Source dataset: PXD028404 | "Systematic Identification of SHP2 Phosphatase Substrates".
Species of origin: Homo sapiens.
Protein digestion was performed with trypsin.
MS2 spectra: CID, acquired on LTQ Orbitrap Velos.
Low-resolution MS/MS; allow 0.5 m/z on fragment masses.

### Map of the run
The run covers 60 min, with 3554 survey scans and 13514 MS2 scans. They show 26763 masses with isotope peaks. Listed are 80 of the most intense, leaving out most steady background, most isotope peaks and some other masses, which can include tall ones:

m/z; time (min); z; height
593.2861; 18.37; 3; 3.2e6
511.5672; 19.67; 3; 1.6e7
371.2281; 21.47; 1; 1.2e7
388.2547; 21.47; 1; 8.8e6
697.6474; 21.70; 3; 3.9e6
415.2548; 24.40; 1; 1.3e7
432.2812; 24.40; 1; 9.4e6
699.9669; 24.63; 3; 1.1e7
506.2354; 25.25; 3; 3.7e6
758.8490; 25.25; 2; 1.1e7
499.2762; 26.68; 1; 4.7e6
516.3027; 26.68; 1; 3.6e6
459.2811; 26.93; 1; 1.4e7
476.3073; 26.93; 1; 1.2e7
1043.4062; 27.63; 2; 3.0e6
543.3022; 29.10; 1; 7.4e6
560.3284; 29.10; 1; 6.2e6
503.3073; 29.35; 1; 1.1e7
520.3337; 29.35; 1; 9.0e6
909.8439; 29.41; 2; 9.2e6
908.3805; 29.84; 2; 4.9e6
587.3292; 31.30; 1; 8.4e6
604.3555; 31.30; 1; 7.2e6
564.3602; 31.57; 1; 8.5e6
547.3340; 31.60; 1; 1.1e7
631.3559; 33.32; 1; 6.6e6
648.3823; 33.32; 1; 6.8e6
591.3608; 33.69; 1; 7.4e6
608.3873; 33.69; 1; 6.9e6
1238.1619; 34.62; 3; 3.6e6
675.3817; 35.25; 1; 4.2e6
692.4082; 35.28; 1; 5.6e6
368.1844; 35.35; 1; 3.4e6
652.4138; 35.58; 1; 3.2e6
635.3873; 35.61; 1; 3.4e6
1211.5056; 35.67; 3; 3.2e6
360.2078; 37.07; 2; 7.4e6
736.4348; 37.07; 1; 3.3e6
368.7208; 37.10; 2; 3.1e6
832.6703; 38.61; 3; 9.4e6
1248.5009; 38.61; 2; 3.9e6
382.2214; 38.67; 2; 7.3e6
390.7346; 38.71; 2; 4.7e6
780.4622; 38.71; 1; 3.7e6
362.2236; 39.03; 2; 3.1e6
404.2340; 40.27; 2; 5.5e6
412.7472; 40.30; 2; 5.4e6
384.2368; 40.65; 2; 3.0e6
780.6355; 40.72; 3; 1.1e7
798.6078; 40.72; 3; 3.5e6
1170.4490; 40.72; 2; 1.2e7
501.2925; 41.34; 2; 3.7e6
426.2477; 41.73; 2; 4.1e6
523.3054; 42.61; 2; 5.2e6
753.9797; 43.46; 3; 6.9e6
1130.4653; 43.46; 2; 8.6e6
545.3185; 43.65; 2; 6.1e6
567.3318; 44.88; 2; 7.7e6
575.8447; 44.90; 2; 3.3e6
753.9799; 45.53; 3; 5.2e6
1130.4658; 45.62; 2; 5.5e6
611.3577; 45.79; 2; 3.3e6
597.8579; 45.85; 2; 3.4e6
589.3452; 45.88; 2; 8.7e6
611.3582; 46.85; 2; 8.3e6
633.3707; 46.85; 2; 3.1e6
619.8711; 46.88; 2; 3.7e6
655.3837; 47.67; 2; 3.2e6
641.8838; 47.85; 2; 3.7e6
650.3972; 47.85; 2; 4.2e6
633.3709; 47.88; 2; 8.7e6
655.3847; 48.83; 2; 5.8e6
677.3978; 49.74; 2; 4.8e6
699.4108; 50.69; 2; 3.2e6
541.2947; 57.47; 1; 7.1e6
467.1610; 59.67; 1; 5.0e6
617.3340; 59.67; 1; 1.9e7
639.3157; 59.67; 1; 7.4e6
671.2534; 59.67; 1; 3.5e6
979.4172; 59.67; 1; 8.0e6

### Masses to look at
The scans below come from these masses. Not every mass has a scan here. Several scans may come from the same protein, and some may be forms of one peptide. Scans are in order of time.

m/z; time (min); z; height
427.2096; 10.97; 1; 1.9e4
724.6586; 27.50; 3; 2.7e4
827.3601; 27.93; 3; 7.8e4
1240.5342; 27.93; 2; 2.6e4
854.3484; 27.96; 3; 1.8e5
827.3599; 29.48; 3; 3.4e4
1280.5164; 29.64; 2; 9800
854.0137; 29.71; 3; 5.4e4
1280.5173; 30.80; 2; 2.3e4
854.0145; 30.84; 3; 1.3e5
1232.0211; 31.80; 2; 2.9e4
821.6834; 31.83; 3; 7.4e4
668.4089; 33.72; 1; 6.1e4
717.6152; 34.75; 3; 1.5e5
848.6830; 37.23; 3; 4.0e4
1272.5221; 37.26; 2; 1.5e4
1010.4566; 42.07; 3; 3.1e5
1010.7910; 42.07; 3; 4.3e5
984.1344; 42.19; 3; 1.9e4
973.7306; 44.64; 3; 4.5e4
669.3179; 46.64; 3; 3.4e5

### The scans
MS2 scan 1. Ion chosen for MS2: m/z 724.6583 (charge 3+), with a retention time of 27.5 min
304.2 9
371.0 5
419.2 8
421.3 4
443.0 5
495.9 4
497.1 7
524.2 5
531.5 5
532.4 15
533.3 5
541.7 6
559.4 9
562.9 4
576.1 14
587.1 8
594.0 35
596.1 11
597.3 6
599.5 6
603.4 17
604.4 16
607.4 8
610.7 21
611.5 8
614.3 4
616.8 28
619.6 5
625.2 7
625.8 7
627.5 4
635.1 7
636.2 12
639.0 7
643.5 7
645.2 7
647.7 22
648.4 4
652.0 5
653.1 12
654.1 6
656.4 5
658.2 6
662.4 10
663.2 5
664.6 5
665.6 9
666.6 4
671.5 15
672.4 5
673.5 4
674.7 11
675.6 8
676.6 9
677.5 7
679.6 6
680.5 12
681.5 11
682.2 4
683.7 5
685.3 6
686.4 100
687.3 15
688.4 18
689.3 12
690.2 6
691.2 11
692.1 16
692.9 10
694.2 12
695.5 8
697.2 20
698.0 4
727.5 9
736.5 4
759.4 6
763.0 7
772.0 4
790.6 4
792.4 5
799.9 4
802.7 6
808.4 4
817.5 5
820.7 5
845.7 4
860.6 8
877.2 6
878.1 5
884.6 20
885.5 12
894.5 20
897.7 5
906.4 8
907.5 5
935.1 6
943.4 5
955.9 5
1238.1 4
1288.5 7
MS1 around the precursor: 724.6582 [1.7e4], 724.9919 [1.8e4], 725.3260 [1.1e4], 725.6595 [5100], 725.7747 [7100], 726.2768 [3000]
Shortlist:
1) KTDDVEAM(ox)S(ph)SQPALALDER | 50%
2) KTDDVEAM(ox)SS(ph)QPALALDER | 50%
Same sequence; the site is what is uncertain.
Source protein: Microtubule-associated protein 1B (MAP1B, P46821)
Ion assignments (top candidate): y2 (304.2), y3 (419.2), y4 (532.4), y4 13C (533.3), b5 (559.4), b11-H3PO4^2+ (596.1), y5 (603.4), b6 (688.4), p-H3PO4^3+ (692.1), y13-H3PO4^2+ (694.2), b14-H3PO4^2+ (736.5), b7 (759.4), b15-H3PO4^2+ (772.0), y8 (884.6), y8 13C (885.5), b8 (906.4), b8 13C (907.5), b17^2+ (935.1), b11 (1288.5)

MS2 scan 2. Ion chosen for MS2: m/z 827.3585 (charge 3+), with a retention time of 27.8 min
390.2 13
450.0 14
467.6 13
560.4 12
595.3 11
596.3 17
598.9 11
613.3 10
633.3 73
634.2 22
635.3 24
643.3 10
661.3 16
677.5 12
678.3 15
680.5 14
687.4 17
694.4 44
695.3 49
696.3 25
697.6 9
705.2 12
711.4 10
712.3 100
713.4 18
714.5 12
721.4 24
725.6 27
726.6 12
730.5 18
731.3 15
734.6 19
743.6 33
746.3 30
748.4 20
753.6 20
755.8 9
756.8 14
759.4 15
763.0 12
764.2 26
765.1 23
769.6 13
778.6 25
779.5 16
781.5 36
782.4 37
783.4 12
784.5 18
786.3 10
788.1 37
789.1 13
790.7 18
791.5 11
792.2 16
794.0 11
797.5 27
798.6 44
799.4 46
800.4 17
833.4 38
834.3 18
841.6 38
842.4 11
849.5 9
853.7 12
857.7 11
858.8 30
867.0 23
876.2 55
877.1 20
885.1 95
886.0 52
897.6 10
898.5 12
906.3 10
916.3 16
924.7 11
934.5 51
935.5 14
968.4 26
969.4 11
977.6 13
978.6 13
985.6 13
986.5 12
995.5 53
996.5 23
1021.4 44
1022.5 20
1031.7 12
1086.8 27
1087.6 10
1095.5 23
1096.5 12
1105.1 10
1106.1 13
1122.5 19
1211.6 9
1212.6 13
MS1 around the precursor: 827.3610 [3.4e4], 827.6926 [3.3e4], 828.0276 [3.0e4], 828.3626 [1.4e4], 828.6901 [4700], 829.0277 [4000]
Shortlist:
1) QGSPDQVSPVSEM(ox)TSTSLY(ph)QDK | 99%
Source protein: Microtubule-associated protein 1B (MAP1B, P46821)
Ion assignments: y3 (390.2), b6-H2O (595.3), b6 (613.3), y4 (633.3), y4 13C (634.2), b7-H2O (694.4), b7-NH3 (695.3), b7-NH3 13C (696.3), b7 (712.3), b7 13C (713.4), b14^2+ (730.5), y12^2+ (743.6), y5 (746.3), b8 (799.4), b8 13C (800.4), y6 (833.4), y6 13C (834.3), y14^2+ (841.6), y15^2+ (885.1), b18^2+ (924.7), y7 or y16^2+ (934.5), b10 (995.5), b10 13C (996.5), y8 (1021.4), y8 13C (1022.5), y9 (1122.5), b12 (1211.6)

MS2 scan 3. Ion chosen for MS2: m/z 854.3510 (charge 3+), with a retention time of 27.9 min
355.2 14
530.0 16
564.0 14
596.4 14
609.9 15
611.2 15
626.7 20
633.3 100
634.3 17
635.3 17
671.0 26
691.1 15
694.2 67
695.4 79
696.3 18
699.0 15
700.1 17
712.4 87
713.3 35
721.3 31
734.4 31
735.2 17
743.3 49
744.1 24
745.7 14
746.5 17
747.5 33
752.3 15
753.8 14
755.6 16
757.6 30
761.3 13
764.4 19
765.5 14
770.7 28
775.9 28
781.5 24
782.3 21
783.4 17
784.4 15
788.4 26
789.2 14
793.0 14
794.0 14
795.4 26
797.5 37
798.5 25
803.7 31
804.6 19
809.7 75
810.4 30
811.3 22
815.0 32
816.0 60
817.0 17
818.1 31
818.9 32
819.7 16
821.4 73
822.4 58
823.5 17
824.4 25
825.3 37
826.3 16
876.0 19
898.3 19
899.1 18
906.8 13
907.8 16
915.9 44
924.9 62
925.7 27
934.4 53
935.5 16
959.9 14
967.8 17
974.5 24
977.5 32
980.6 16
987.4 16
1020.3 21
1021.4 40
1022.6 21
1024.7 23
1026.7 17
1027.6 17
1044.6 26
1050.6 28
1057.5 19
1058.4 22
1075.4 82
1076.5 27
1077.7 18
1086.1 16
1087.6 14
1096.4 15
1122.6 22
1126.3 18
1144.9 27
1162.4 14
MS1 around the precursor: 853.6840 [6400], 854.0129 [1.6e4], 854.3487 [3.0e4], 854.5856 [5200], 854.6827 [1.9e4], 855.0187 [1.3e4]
Shortlist:
1) QGSPDQVS(ph)PVSEM(ox)TSTSLY(ph)QDK picked at isotope +1 | 90%
2) QGSPDQVSPVS(ph)EM(ox)TSTSLY(ph)QDK picked at isotope +1 | 5%
Same sequence; the site is what is uncertain.
Source protein: Microtubule-associated protein 1B (MAP1B, P46821)
Ion assignments (top candidate): y4 (633.3), y4 13C (634.3), b13-H3PO4^2+ (671.0), b7 (712.4), b7 13C (713.3), b14-H3PO4^2+ (721.3), y12^2+ (743.3), y13^2+ (793.0), p-H3PO4^3+ (821.4), b17^2+ (907.8), y15^2+ (924.9), y7 (934.4), y7 13C (935.5), y16^2+ (974.5), b10-H3PO4 (977.5), y8 (1021.4), y8 13C (1022.6), b10-NH3 (1058.4), b10 (1075.4), b10 13C (1076.5), b19^2+ (1086.1), b11 (1162.4)

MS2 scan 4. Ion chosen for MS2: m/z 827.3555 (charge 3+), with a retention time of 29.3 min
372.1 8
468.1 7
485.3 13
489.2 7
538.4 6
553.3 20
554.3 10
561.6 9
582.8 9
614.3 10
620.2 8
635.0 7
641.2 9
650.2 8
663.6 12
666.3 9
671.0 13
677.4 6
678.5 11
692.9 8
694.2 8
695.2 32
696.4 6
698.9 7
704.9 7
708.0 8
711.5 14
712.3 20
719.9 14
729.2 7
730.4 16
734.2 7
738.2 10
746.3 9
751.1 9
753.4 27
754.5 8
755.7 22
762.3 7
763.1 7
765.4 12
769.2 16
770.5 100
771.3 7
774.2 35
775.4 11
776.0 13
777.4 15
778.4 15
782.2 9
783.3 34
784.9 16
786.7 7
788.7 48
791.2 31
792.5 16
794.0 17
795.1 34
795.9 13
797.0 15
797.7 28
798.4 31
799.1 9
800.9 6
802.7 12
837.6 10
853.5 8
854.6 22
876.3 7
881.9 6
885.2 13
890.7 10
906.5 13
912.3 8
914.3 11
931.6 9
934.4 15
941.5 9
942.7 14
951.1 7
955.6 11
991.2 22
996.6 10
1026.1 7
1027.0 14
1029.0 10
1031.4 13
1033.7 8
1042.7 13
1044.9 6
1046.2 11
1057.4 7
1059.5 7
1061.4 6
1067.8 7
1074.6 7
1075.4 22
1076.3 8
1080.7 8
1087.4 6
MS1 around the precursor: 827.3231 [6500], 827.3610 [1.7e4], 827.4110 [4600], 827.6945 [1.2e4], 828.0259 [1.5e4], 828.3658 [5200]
Shortlist:
1) QGSPDQVS(ph)PVSEM(ox)TSTSLYQDK | 95%
Source protein: Microtubule-associated protein 1B (MAP1B, P46821)
Ion assignments: b5 (485.3), y4 (553.3), y4 13C (554.3), y5 (666.3), b13-H3PO4^2+ (671.0), b7 (712.3), b13^2+ (719.9), y6 (753.4), y6 13C (754.5), b14^2+ (770.5), p-H3PO4^3+ (795.1), y7 (854.6), y16^2+ (934.4), y8 (941.5), b19^2+ (1046.2), b10-H2O (1057.4), b10 (1075.4), b10 13C (1076.3)

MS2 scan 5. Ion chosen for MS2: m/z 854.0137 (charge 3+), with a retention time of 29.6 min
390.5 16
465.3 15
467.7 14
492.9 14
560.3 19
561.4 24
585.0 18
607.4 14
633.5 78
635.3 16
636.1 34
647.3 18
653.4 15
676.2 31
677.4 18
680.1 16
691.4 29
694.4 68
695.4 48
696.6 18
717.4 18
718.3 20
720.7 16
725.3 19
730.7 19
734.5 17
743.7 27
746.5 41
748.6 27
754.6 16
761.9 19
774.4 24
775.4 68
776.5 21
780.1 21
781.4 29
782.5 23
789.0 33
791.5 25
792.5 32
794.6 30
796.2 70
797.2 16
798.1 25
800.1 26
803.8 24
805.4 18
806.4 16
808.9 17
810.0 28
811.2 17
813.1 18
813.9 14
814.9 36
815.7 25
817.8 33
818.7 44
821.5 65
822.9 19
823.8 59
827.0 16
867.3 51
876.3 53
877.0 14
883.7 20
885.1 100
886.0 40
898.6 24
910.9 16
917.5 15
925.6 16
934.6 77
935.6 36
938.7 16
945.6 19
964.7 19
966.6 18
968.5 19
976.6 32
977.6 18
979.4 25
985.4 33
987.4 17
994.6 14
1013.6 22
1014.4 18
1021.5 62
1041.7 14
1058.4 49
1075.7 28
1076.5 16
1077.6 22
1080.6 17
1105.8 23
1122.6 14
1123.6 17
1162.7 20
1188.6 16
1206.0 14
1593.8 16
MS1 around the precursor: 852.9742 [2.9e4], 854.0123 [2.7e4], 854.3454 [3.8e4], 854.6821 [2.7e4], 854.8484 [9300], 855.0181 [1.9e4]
Relative to scan 2, the neutral mass is about 79.97 Da heavier. Recurring here: that scan's y3, y4, y5, y8, y9, y12^2+ and y15^2+. Moved by the same mass, divided by the ion's charge: that scan's b7 to 792.5, b10 to 1075.7, b18^2+ to 964.7.
Shortlist:
1) QGS(ph)PDQVSPVSEM(ox)TSTSLY(ph)QDK | 90%
2) QGSPDQVS(ph)PVSEM(ox)TSTSLY(ph)QDK | 5%
Same sequence; the site is what is uncertain.
Source protein: Microtubule-associated protein 1B (MAP1B, P46821)
Ion assignments (top candidate): y3 (390.5), y4 (633.5), b7-H3PO4 (694.4), y12^2+ (743.7), y5 (746.5), b7-NH3 (775.4), b7-NH3 13C (776.5), b7 (792.5), p-H3PO4^3+ (821.5), y15^2+ (885.1), y7 (934.6), y7 13C (935.6), b18^2+ (964.7), b9 (976.6), b9 13C (977.6), y8 (1021.5), b10 (1075.7), y9 (1122.6), b11 (1162.7)

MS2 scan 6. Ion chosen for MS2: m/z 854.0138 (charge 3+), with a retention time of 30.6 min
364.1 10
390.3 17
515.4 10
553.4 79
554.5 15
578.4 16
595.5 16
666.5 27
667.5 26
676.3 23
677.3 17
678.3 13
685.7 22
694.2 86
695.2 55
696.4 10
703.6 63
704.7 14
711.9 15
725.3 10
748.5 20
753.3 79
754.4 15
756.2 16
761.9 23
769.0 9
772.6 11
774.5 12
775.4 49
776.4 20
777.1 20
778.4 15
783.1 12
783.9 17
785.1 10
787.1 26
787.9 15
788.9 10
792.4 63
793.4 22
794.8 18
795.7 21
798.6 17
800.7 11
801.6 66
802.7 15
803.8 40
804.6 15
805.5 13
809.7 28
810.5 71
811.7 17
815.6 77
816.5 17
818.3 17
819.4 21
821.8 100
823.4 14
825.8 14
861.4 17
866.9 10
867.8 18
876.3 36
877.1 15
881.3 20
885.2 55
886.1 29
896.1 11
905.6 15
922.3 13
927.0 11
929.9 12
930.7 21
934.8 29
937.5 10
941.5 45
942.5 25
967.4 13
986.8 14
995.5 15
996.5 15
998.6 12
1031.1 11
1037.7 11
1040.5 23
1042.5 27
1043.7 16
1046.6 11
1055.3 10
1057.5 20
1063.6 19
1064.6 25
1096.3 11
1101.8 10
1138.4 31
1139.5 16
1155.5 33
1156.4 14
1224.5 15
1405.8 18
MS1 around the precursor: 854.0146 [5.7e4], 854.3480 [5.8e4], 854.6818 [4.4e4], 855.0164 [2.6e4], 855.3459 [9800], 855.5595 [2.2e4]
The same precursor as scan 5. A modification may sit on another residue here, which would move the fragments between the two sites. The peaks in common include that scan's b7, y3 and y15^2+.
Shortlist:
1) QGS(ph)PDQVS(ph)PVSEM(ox)TSTSLYQDK | 99%
Source protein: Microtubule-associated protein 1B (MAP1B, P46821)
Ion assignments: y3 (390.3), y4 (553.4), y4 13C (554.5), y5 (666.5), b6-NH3 (676.3), y12^2+ (703.6), y13^2+ or y6 (753.3), b7 (792.4), b7 13C (793.4), y14^2+ (801.6), b14^2+ (810.5), p-H3PO4^3+ (821.8), y15^2+ (885.2), y16^2+ (934.8), y8 (941.5), y8 13C (942.5), y17^2+ (998.6), y9 (1042.5), y9 13C (1043.7), b10-H3PO4 (1057.5), b10-NH3 (1138.4), b10-NH3 13C (1139.5), b10 (1155.5), b10 13C (1156.4), b11-H2O (1224.5), y12 (1405.8)

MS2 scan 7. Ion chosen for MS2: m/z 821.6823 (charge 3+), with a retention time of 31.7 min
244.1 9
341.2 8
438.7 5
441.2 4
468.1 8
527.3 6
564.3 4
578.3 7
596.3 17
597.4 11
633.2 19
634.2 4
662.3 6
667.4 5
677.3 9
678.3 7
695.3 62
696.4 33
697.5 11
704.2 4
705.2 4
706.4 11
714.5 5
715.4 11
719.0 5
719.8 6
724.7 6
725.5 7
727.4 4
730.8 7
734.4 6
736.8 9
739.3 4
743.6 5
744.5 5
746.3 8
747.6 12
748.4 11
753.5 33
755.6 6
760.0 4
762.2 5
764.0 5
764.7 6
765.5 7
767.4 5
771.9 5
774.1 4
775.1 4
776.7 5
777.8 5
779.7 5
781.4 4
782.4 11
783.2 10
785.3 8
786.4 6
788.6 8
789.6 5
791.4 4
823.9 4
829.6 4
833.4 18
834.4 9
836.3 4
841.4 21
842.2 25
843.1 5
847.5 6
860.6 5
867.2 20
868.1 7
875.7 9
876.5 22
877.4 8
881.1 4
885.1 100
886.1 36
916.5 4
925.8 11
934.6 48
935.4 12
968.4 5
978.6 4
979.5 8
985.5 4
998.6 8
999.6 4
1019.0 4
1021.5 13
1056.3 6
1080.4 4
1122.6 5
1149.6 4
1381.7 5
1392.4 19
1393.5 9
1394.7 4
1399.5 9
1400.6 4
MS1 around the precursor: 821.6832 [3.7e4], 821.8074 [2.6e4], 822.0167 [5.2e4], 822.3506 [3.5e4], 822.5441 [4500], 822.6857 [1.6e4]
Compared with scan 4, the neutral mass is about 17.02 Da lighter. Recurring here: that scan's y16^2+. Shifted by that mass: that scan's b5 to 468.1, b7 to 695.3.
Shortlist:
1) (pyro)-QGSPDQVSPVSEM(ox)TSTSLY(ph)QDK | 99%
Source protein: Microtubule-associated protein 1B (MAP1B, P46821)
Ion assignments: y2-H2O (244.1), b5 (468.1), b6-H2O (578.3), b6 (596.3), y4 (633.2), y4 13C (634.2), b7-H2O (677.3), b7 (695.3), b7 13C (696.4), y5 (746.3), b8 (782.4), y6 (833.4), y6 13C (834.4), y14^2+ (841.4), y15^2+ (885.1), y16^2+ (934.6), y17^2+ (998.6), y8 (1021.5), y9 (1122.6)

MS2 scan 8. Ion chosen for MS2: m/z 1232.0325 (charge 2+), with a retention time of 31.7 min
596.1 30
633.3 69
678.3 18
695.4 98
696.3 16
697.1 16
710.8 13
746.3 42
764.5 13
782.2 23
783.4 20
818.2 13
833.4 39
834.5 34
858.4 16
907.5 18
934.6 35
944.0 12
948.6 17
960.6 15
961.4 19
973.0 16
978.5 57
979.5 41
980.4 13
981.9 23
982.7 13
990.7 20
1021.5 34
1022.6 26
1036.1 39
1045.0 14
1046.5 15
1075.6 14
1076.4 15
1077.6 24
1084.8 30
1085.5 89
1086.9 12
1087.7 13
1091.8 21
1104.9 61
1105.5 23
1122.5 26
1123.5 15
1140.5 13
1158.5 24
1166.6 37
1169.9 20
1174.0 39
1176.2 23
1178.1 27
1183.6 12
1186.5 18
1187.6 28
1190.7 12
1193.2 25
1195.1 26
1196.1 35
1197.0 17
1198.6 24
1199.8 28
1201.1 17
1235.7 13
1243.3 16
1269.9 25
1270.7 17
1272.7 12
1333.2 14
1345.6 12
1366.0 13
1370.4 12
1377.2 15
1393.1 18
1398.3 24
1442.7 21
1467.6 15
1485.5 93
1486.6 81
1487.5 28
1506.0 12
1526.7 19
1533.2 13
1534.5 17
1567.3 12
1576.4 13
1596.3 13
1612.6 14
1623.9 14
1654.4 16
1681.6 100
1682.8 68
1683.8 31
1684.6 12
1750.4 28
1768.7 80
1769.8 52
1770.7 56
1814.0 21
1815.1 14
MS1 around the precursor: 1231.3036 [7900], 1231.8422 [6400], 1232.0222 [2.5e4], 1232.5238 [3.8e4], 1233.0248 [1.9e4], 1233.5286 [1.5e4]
The same neutral mass as scan 7, at another charge and at about the same time. Recurring here: scan 7's b6, b7, y4, y5, y6, y8, y9 and y16^2+.
Shortlist:
1) (pyro)-QGSPDQVSPVSEM(ox)TSTSLY(ph)QDK | 90%
Source protein: Microtubule-associated protein 1B (MAP1B, P46821)
Ion assignments: b6 (596.1), y4 (633.3), b7-NH3 (678.3), b7 (695.4), b7 13C (696.3), y5 (746.3), y6 (833.4), y16^2+ (934.6), b10-NH3 (961.4), b10 (978.5), b10 13C (979.5), y8 (1021.5), y8 13C (1022.6), y19^2+ (1104.9), y9 (1122.5), y9 13C (1123.5), b14 (1442.7), y12-H2O (1467.6), y12 (1485.5), y12 13C (1486.6), b16-H2O (1612.6), y14 (1681.6), y14 13C (1682.8), y15 (1768.7), y15 13C (1769.8)

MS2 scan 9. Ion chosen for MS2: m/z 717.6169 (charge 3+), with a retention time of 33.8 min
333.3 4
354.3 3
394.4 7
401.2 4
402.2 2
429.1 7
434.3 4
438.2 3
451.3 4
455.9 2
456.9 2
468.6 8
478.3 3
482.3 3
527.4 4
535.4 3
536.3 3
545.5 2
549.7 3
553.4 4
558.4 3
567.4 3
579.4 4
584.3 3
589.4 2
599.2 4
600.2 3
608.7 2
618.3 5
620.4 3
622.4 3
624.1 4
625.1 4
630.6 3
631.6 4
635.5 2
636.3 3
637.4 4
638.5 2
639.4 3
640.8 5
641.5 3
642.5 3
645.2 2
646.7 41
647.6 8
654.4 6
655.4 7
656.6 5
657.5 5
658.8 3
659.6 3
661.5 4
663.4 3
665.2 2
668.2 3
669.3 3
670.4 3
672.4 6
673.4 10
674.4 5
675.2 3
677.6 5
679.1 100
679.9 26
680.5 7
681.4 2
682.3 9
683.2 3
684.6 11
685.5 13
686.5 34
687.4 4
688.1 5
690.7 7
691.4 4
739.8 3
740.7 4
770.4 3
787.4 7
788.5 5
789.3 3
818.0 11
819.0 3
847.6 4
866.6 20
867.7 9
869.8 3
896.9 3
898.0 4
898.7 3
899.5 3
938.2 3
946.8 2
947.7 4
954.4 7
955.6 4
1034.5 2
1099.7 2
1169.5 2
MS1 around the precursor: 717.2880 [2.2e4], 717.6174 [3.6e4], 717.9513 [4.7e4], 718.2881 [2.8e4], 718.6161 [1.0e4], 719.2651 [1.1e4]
Shortlist:
1) EEC[+58.0055]PRPM[+15.9949]S[+79.9663]IS[+79.9663]PPDFSPK | 50%
2) EEC[+58.0055]PRPM[+15.9949]SIS[+79.9663]PPDFS[+79.9663]PK | 30%
3) EEC[+58.0055]PRPM[+15.9949]S[+79.9663]ISPPDFS[+79.9663]PK | 5%
Same sequence; the site is what is uncertain.
Source protein: Microtubule-associated protein 1B (MAP1B, P46821)
Ion assignments (top candidate): y4 (478.3), b5 or y6-NH3 (673.4), b11-H3PO4^2+ or y11-H2O^2+ (682.3), y7 (787.4), y13^2+ (818.0), y14^2+ (866.6)

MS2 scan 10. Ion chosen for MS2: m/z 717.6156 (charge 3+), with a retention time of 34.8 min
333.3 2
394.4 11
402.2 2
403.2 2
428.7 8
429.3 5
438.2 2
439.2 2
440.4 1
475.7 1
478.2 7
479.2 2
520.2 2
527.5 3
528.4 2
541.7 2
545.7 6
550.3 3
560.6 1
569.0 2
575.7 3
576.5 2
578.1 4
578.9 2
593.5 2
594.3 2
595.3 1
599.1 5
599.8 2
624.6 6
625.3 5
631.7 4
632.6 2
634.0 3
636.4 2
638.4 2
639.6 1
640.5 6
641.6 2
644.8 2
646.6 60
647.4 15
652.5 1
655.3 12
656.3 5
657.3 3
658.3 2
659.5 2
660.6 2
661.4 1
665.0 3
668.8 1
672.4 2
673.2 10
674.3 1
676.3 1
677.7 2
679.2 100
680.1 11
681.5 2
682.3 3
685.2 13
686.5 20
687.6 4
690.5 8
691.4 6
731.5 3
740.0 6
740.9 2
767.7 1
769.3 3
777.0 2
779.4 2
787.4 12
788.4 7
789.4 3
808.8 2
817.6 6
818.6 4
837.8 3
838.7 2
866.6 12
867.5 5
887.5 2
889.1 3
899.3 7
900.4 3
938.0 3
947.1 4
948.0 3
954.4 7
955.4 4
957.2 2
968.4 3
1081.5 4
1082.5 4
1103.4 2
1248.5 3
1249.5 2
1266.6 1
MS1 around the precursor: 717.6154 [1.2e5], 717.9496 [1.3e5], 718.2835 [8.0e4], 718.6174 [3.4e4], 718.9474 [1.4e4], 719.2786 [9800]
Shortlist:
1) EEC[+58.0055]PRPM[+15.9949]S[+79.9663]IS[+79.9663]PPDFSPK | 90%
Source protein: Microtubule-associated protein 1B (MAP1B, P46821)
Ion assignments: y7^2+ (394.4), y8-H3PO4^2+ (428.7), y4 (478.2), y4 13C (479.2), b9-H3PO4^2+ (550.3), y10-H3PO4^2+ (569.0), y5 (593.5), b10-H3PO4^2+ (634.0), b5-H2O (655.3), b5-H2O 13C (656.3), b5 (673.2), b5 13C (674.3), p-H3PO4^3+ (685.2), y6 (690.5), y12^2+ (740.0), y7 (787.4), y14^2+ (866.6), b7-H2O (899.3), y15^2+ (947.1)

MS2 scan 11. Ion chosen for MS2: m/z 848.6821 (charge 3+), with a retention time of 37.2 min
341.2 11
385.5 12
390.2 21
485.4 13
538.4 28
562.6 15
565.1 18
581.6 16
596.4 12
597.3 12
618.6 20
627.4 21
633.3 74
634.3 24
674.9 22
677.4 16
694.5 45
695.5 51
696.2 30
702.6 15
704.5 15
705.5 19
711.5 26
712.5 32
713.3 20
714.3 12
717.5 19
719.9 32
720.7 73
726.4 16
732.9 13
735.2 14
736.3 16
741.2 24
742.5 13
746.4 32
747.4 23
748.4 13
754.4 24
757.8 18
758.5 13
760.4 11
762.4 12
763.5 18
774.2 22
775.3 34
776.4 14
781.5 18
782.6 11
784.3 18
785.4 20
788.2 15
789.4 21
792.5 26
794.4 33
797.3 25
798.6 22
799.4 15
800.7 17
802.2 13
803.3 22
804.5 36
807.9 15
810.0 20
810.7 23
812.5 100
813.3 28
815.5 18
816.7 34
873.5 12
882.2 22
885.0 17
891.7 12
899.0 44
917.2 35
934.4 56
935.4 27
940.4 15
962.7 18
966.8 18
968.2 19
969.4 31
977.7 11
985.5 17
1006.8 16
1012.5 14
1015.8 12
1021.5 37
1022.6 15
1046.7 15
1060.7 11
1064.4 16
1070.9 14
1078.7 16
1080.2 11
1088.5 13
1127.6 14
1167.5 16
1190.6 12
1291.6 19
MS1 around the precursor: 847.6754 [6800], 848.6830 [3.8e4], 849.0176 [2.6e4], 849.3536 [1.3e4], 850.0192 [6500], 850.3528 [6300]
Relative to scan 5, the neutral mass is about 15.99 Da lighter. Shared peaks include scan 5's y3, y4, y5, y7 and y8.
Shortlist:
1) QGSPDQVSPVS(ph)EMTSTSLY(ph)QDK | 85%
2) QGSPDQVS(ph)PVSEMTSTSLY(ph)QDK | 10%
Same sequence; the site is what is uncertain.
Source protein: Microtubule-associated protein 1B (MAP1B, P46821)
Ion assignments (top candidate): y3 (390.2), b12-H3PO4^2+ (597.3), y4 (633.3), y4 13C (634.3), y5 (746.4), b14^2+ (762.4), y12^2+ (775.3), y14^2+ (873.5), y15^2+ (917.2), y7 (934.4), y7 13C (935.4), y8 (1021.5), y8 13C (1022.6), b12 (1291.6)

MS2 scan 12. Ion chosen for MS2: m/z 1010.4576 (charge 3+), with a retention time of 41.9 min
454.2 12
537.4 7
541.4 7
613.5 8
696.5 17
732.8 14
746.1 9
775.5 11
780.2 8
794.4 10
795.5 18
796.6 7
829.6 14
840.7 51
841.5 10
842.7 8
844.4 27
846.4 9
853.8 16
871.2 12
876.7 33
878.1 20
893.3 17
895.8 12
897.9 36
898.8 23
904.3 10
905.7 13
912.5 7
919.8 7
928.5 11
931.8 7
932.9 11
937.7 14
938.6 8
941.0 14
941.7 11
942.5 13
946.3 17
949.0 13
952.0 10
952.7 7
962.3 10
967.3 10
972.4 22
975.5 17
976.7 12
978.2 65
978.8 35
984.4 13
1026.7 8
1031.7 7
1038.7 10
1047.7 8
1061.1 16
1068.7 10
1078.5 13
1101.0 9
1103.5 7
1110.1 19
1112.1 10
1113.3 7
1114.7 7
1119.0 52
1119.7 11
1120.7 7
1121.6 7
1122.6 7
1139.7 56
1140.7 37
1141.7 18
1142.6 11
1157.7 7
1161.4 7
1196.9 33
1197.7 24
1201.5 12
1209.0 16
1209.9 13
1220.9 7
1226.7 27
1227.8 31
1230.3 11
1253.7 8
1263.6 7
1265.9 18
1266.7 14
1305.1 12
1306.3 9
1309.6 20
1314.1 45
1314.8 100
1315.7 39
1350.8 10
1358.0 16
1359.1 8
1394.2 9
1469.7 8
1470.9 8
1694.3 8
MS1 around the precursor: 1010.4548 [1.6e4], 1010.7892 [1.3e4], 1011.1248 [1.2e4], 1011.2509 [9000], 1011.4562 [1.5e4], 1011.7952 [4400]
Shortlist:
1) SDISPLT(ph)PRESSPLY(ph)SPTFSDSTSAVK | 65%
2) SDISPLTPRESS(ph)PLY(ph)SPTFSDSTSAVK | 15%
3) SDISPLTPRES(ph)SPLY(ph)SPTFSDSTSAVK | 5%
Same sequence; the site is what is uncertain.
Source protein: Microtubule-associated protein 1B (MAP1B, P46821)
Ion assignments (top candidate): b7-H3PO4 (696.5), y8 or b7 (794.4), y15^2+ (840.7), y23^3+ (876.7), y24^3+ (905.7), b16^2+ (946.3), p-H3PO4^3+ (978.2), b10-H3PO4 (1078.5), y11-H2O (1121.6), y11 (1139.7), y11 13C (1140.7), y21^2+ (1209.0), y12 (1226.7), b11 (1263.6), y22^2+ (1265.9), y23^2+ or b23^2+ (1314.1), b12 (1350.8), y24^2+ (1358.0), y13 (1469.7)

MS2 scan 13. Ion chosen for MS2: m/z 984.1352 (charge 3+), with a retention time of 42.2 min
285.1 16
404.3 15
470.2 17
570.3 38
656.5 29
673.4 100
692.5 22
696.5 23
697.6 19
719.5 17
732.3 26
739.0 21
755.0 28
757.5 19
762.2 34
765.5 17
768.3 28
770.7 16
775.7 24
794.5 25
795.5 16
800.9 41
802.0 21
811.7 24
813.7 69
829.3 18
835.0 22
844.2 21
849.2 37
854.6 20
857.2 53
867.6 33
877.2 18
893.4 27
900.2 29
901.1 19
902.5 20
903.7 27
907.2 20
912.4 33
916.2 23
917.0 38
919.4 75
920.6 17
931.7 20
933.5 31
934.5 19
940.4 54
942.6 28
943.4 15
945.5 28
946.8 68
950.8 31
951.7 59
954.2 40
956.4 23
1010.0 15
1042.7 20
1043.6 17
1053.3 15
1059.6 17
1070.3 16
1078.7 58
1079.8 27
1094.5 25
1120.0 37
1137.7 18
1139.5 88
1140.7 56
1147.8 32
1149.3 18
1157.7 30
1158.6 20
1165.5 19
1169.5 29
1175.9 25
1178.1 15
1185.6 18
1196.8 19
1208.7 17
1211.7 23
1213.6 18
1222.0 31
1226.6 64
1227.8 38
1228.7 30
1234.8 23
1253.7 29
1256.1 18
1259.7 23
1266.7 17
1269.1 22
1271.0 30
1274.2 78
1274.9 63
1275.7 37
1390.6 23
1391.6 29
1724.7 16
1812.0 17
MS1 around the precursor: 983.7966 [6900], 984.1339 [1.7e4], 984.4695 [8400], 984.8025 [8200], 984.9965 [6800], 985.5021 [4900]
Shortlist:
1) SDISPLTPRESS(ph)PLYSPTFSDSTSAVK picked at isotope +1 | 45%
2) SDISPLT(ph)PRESSPLYSPTFSDSTSAVK picked at isotope +1 | 30%
3) SDIS(ph)PLTPRESSPLYSPTFSDSTSAVK picked at isotope +1 | 10%
4) SDISPLTPRES(ph)SPLYSPTFSDSTSAVK picked at isotope +1 | 5%
Same sequence; the site is what is uncertain.
Source protein: Microtubule-associated protein 1B (MAP1B, P46821)
Ion assignments (top candidate): y4 (404.3), y11^2+ (570.3), y8 (794.5), y8 13C (795.5), b15-H3PO4^2+ (813.7), y16-H3PO4^2+ (835.0), b16-H3PO4^2+ (857.2), b17-H2O^2+ (945.5), p-H3PO4^3+ (950.8), b17^2+ (954.2), y10 (1042.7), b19^2+ (1078.7), y21-H3PO4^2+ (1120.0), y11 (1139.5), y11 13C (1140.7), b11-H2O (1165.5), y21^2+ (1169.5), y12 (1226.6), y12 13C (1227.8), y23^2+ (1274.2)

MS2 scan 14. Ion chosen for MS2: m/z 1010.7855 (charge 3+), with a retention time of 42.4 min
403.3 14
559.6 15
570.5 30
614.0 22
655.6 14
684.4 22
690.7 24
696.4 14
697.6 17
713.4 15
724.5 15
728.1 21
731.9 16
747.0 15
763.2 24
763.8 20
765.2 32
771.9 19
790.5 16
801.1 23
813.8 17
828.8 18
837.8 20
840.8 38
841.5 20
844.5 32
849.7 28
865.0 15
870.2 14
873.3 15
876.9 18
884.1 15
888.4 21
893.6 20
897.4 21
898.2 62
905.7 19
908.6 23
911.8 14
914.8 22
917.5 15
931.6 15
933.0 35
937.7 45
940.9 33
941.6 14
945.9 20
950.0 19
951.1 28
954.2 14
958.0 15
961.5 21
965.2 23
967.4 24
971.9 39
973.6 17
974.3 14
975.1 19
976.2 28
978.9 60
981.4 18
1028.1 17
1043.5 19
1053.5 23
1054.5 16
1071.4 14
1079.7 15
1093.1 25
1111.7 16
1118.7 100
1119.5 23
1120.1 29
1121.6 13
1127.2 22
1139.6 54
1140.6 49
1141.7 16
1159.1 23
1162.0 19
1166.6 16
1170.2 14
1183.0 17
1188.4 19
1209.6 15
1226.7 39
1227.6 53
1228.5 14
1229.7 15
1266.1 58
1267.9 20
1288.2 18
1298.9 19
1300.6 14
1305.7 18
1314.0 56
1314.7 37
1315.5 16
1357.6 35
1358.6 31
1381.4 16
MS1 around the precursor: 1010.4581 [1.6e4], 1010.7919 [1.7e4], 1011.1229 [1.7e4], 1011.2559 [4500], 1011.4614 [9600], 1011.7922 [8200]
Shortlist:
1) SDISPLT(ph)PRESSPLY(ph)SPTFSDSTSAVK picked at isotope +1 | 30%
2) SDISPLTPRESS(ph)PLY(ph)SPTFSDSTSAVK picked at isotope +1 | 15%
3) SDIS(ph)PLTPRESSPLY(ph)SPTFSDSTSAVK picked at isotope +1 | 10%
4) SDISPLT(ph)PRESS(ph)PLYSPTFSDSTSAVK picked at isotope +1 | 10%
Same sequence; the site is what is uncertain.
Source protein: Microtubule-associated protein 1B (MAP1B, P46821), if the peptide is right
Ion assignments (top candidate): b4 (403.3), y11^2+ (570.5), b7-H3PO4 (696.4), b13^2+ (724.5), b14-H3PO4^2+ (731.9), y15^2+ (840.8), y16^2+ (884.1), y9 (941.6), b16^2+ or b17-H3PO4^2+ (945.9), y20^2+ or b19^2+ (1118.7), y11 (1139.6), y11 13C (1140.6), b20^2+ (1162.0), y12 (1226.7), y23^2+ or b23^2+ (1314.0)

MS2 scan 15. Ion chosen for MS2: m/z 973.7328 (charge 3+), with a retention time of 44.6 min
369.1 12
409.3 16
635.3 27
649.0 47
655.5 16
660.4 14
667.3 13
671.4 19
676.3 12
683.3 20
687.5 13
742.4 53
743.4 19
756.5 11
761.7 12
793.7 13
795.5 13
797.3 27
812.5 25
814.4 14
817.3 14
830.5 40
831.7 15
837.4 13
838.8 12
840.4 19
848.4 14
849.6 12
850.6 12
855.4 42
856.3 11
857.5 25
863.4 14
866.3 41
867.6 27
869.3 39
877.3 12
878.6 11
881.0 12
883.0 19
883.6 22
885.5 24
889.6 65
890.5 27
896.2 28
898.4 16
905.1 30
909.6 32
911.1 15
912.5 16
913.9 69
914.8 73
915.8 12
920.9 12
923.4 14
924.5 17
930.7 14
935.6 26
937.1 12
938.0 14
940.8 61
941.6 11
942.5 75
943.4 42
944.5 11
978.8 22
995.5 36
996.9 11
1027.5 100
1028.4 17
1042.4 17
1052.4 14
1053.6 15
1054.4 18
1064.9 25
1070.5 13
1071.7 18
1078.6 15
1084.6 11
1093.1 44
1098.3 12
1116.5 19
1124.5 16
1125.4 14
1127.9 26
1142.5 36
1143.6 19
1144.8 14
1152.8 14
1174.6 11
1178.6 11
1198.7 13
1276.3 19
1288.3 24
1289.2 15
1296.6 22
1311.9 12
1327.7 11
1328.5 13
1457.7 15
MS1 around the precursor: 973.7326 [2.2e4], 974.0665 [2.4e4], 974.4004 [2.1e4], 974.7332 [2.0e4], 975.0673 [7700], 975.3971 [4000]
Shortlist:
1) SEQSSM(ox)SIEFGQES(ph)PEQSLAM(ox)DFSR | 99%
Source protein: Microtubule-associated protein 1B (MAP1B, P46821)
Ion assignments: y3 (409.3), y11^2+ (649.0), y5 (671.4), y6 (742.4), y6 13C (743.4), y7-H2O (837.4), b8-H2O (848.4), y7 (855.4), y7 13C (856.3), b8 (866.3), y15^2+ (889.6), y16-H3PO4^2+ (913.9), y8-H2O (924.5), y8 (942.5), y8 13C (943.4), b9 (995.5), y17^2+ (1027.5), y9 (1070.5), b10-H2O (1124.5), b10-H2O 13C (1125.4), b10 (1142.5), b10 13C (1143.6), b21^2+ (1198.7), y22^2+ (1288.3), y11 (1296.6), b12 (1327.7)

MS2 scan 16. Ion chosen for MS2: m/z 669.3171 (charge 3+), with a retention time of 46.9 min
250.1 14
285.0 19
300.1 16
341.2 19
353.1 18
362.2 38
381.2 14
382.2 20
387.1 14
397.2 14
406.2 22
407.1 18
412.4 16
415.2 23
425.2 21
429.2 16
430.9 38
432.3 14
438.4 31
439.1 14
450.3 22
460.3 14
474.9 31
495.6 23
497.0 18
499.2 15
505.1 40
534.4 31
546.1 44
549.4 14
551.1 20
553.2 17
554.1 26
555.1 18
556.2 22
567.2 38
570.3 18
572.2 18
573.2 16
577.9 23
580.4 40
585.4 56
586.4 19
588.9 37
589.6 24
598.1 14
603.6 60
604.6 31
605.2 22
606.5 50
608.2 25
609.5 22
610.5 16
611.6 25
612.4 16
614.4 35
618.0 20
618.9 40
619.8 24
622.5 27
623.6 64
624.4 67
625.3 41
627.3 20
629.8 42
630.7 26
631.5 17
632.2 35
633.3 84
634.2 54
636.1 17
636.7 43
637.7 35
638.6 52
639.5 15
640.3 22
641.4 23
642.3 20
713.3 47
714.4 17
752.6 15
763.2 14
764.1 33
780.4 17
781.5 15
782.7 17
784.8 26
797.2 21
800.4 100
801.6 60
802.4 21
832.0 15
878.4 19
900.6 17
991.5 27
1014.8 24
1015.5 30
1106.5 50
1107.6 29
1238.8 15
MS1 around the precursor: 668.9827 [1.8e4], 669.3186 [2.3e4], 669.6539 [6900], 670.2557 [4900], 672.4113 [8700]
Shortlist:
1) LGDVS(ph)PTQIDVSQFGSFK picked at isotope +1 | 85%
2) LGDVSPT(ph)QIDVSQFGSFK picked at isotope +1 | 5%
Same sequence; the site is what is uncertain.
Source protein: Microtubule-associated protein 1B (MAP1B, P46821)
Ion assignments (top candidate): y3 (381.2), y4 (438.4), b10-H3PO4^2+ (505.1), y5 (585.4), y5 13C (586.4), b12-H3PO4^2+ (598.1), b11^2+ (603.6), p-H3PO4^3+ (636.7), y6 (713.3), y6 13C (714.4), b15-H3PO4^2+ (764.1), b8-H3PO4 (780.4), y7 (800.4), b8 (878.4), b9 (991.5), b10 (1106.5), b10 13C (1107.6)

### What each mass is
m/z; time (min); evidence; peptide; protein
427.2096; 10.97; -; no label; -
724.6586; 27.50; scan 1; KTDDVEAM(ox)S(ph)SQPALALDER (site uncertain); MAP1B
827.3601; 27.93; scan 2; QGSPDQVSPVSEM(ox)TSTSLY(ph)QDK; MAP1B
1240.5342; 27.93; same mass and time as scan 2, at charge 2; QGSPDQVSPVSEM(ox)TSTSLY(ph)QDK; MAP1B
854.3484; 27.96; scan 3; QGSPDQVS(ph)PVSEM(ox)TSTSLY(ph)QDK picked at isotope +1 (site uncertain); MAP1B
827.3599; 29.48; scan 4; QGSPDQVS(ph)PVSEM(ox)TSTSLYQDK; MAP1B
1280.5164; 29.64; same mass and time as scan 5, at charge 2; QGS(ph)PDQVSPVSEM(ox)TSTSLY(ph)QDK (site uncertain); MAP1B
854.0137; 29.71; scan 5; QGS(ph)PDQVSPVSEM(ox)TSTSLY(ph)QDK (site uncertain); MAP1B
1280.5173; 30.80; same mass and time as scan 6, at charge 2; QGS(ph)PDQVS(ph)PVSEM(ox)TSTSLYQDK; MAP1B
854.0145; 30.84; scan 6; QGS(ph)PDQVS(ph)PVSEM(ox)TSTSLYQDK; MAP1B
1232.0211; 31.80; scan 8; (pyro)-QGSPDQVSPVSEM(ox)TSTSLY(ph)QDK; MAP1B
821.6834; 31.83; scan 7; (pyro)-QGSPDQVSPVSEM(ox)TSTSLY(ph)QDK; MAP1B
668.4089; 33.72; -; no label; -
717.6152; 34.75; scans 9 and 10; EEC[+58.0055]PRPM[+15.9949]S[+79.9663]IS[+79.9663]PPDFSPK; MAP1B
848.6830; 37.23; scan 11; QGSPDQVSPVS(ph)EMTSTSLY(ph)QDK (site uncertain); MAP1B
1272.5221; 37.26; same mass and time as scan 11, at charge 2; QGSPDQVSPVS(ph)EMTSTSLY(ph)QDK (site uncertain); MAP1B
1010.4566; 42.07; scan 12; SDISPLT(ph)PRESSPLY(ph)SPTFSDSTSAVK (site uncertain); MAP1B
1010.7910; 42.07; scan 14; SDISPLT(ph)PRESSPLY(ph)SPTFSDSTSAVK picked at isotope +1 (only a guess); MAP1B, if the peptide is right
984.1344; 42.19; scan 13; SDISPLTPRESS(ph)PLYSPTFSDSTSAVK picked at isotope +1 (site uncertain); MAP1B
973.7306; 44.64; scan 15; SEQSSM(ox)SIEFGQES(ph)PEQSLAM(ox)DFSR; MAP1B
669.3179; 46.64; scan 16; LGDVS(ph)PTQIDVSQFGSFK picked at isotope +1 (site uncertain); MAP1B

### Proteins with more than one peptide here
- Scans 1, 2, 3, 4, 5, 6, 7, 8, 9, 10, 11, 12, 13, 15 and 16: 6 peptides of Microtubule-associated protein 1B (MAP1B, P46821). These scans cover residues 1436-1457, 1477-1495, 1497-1514, 1611-1627, 1640-1664 and 1782-1808 of its 2468 residues. Scan 14 may belong here too.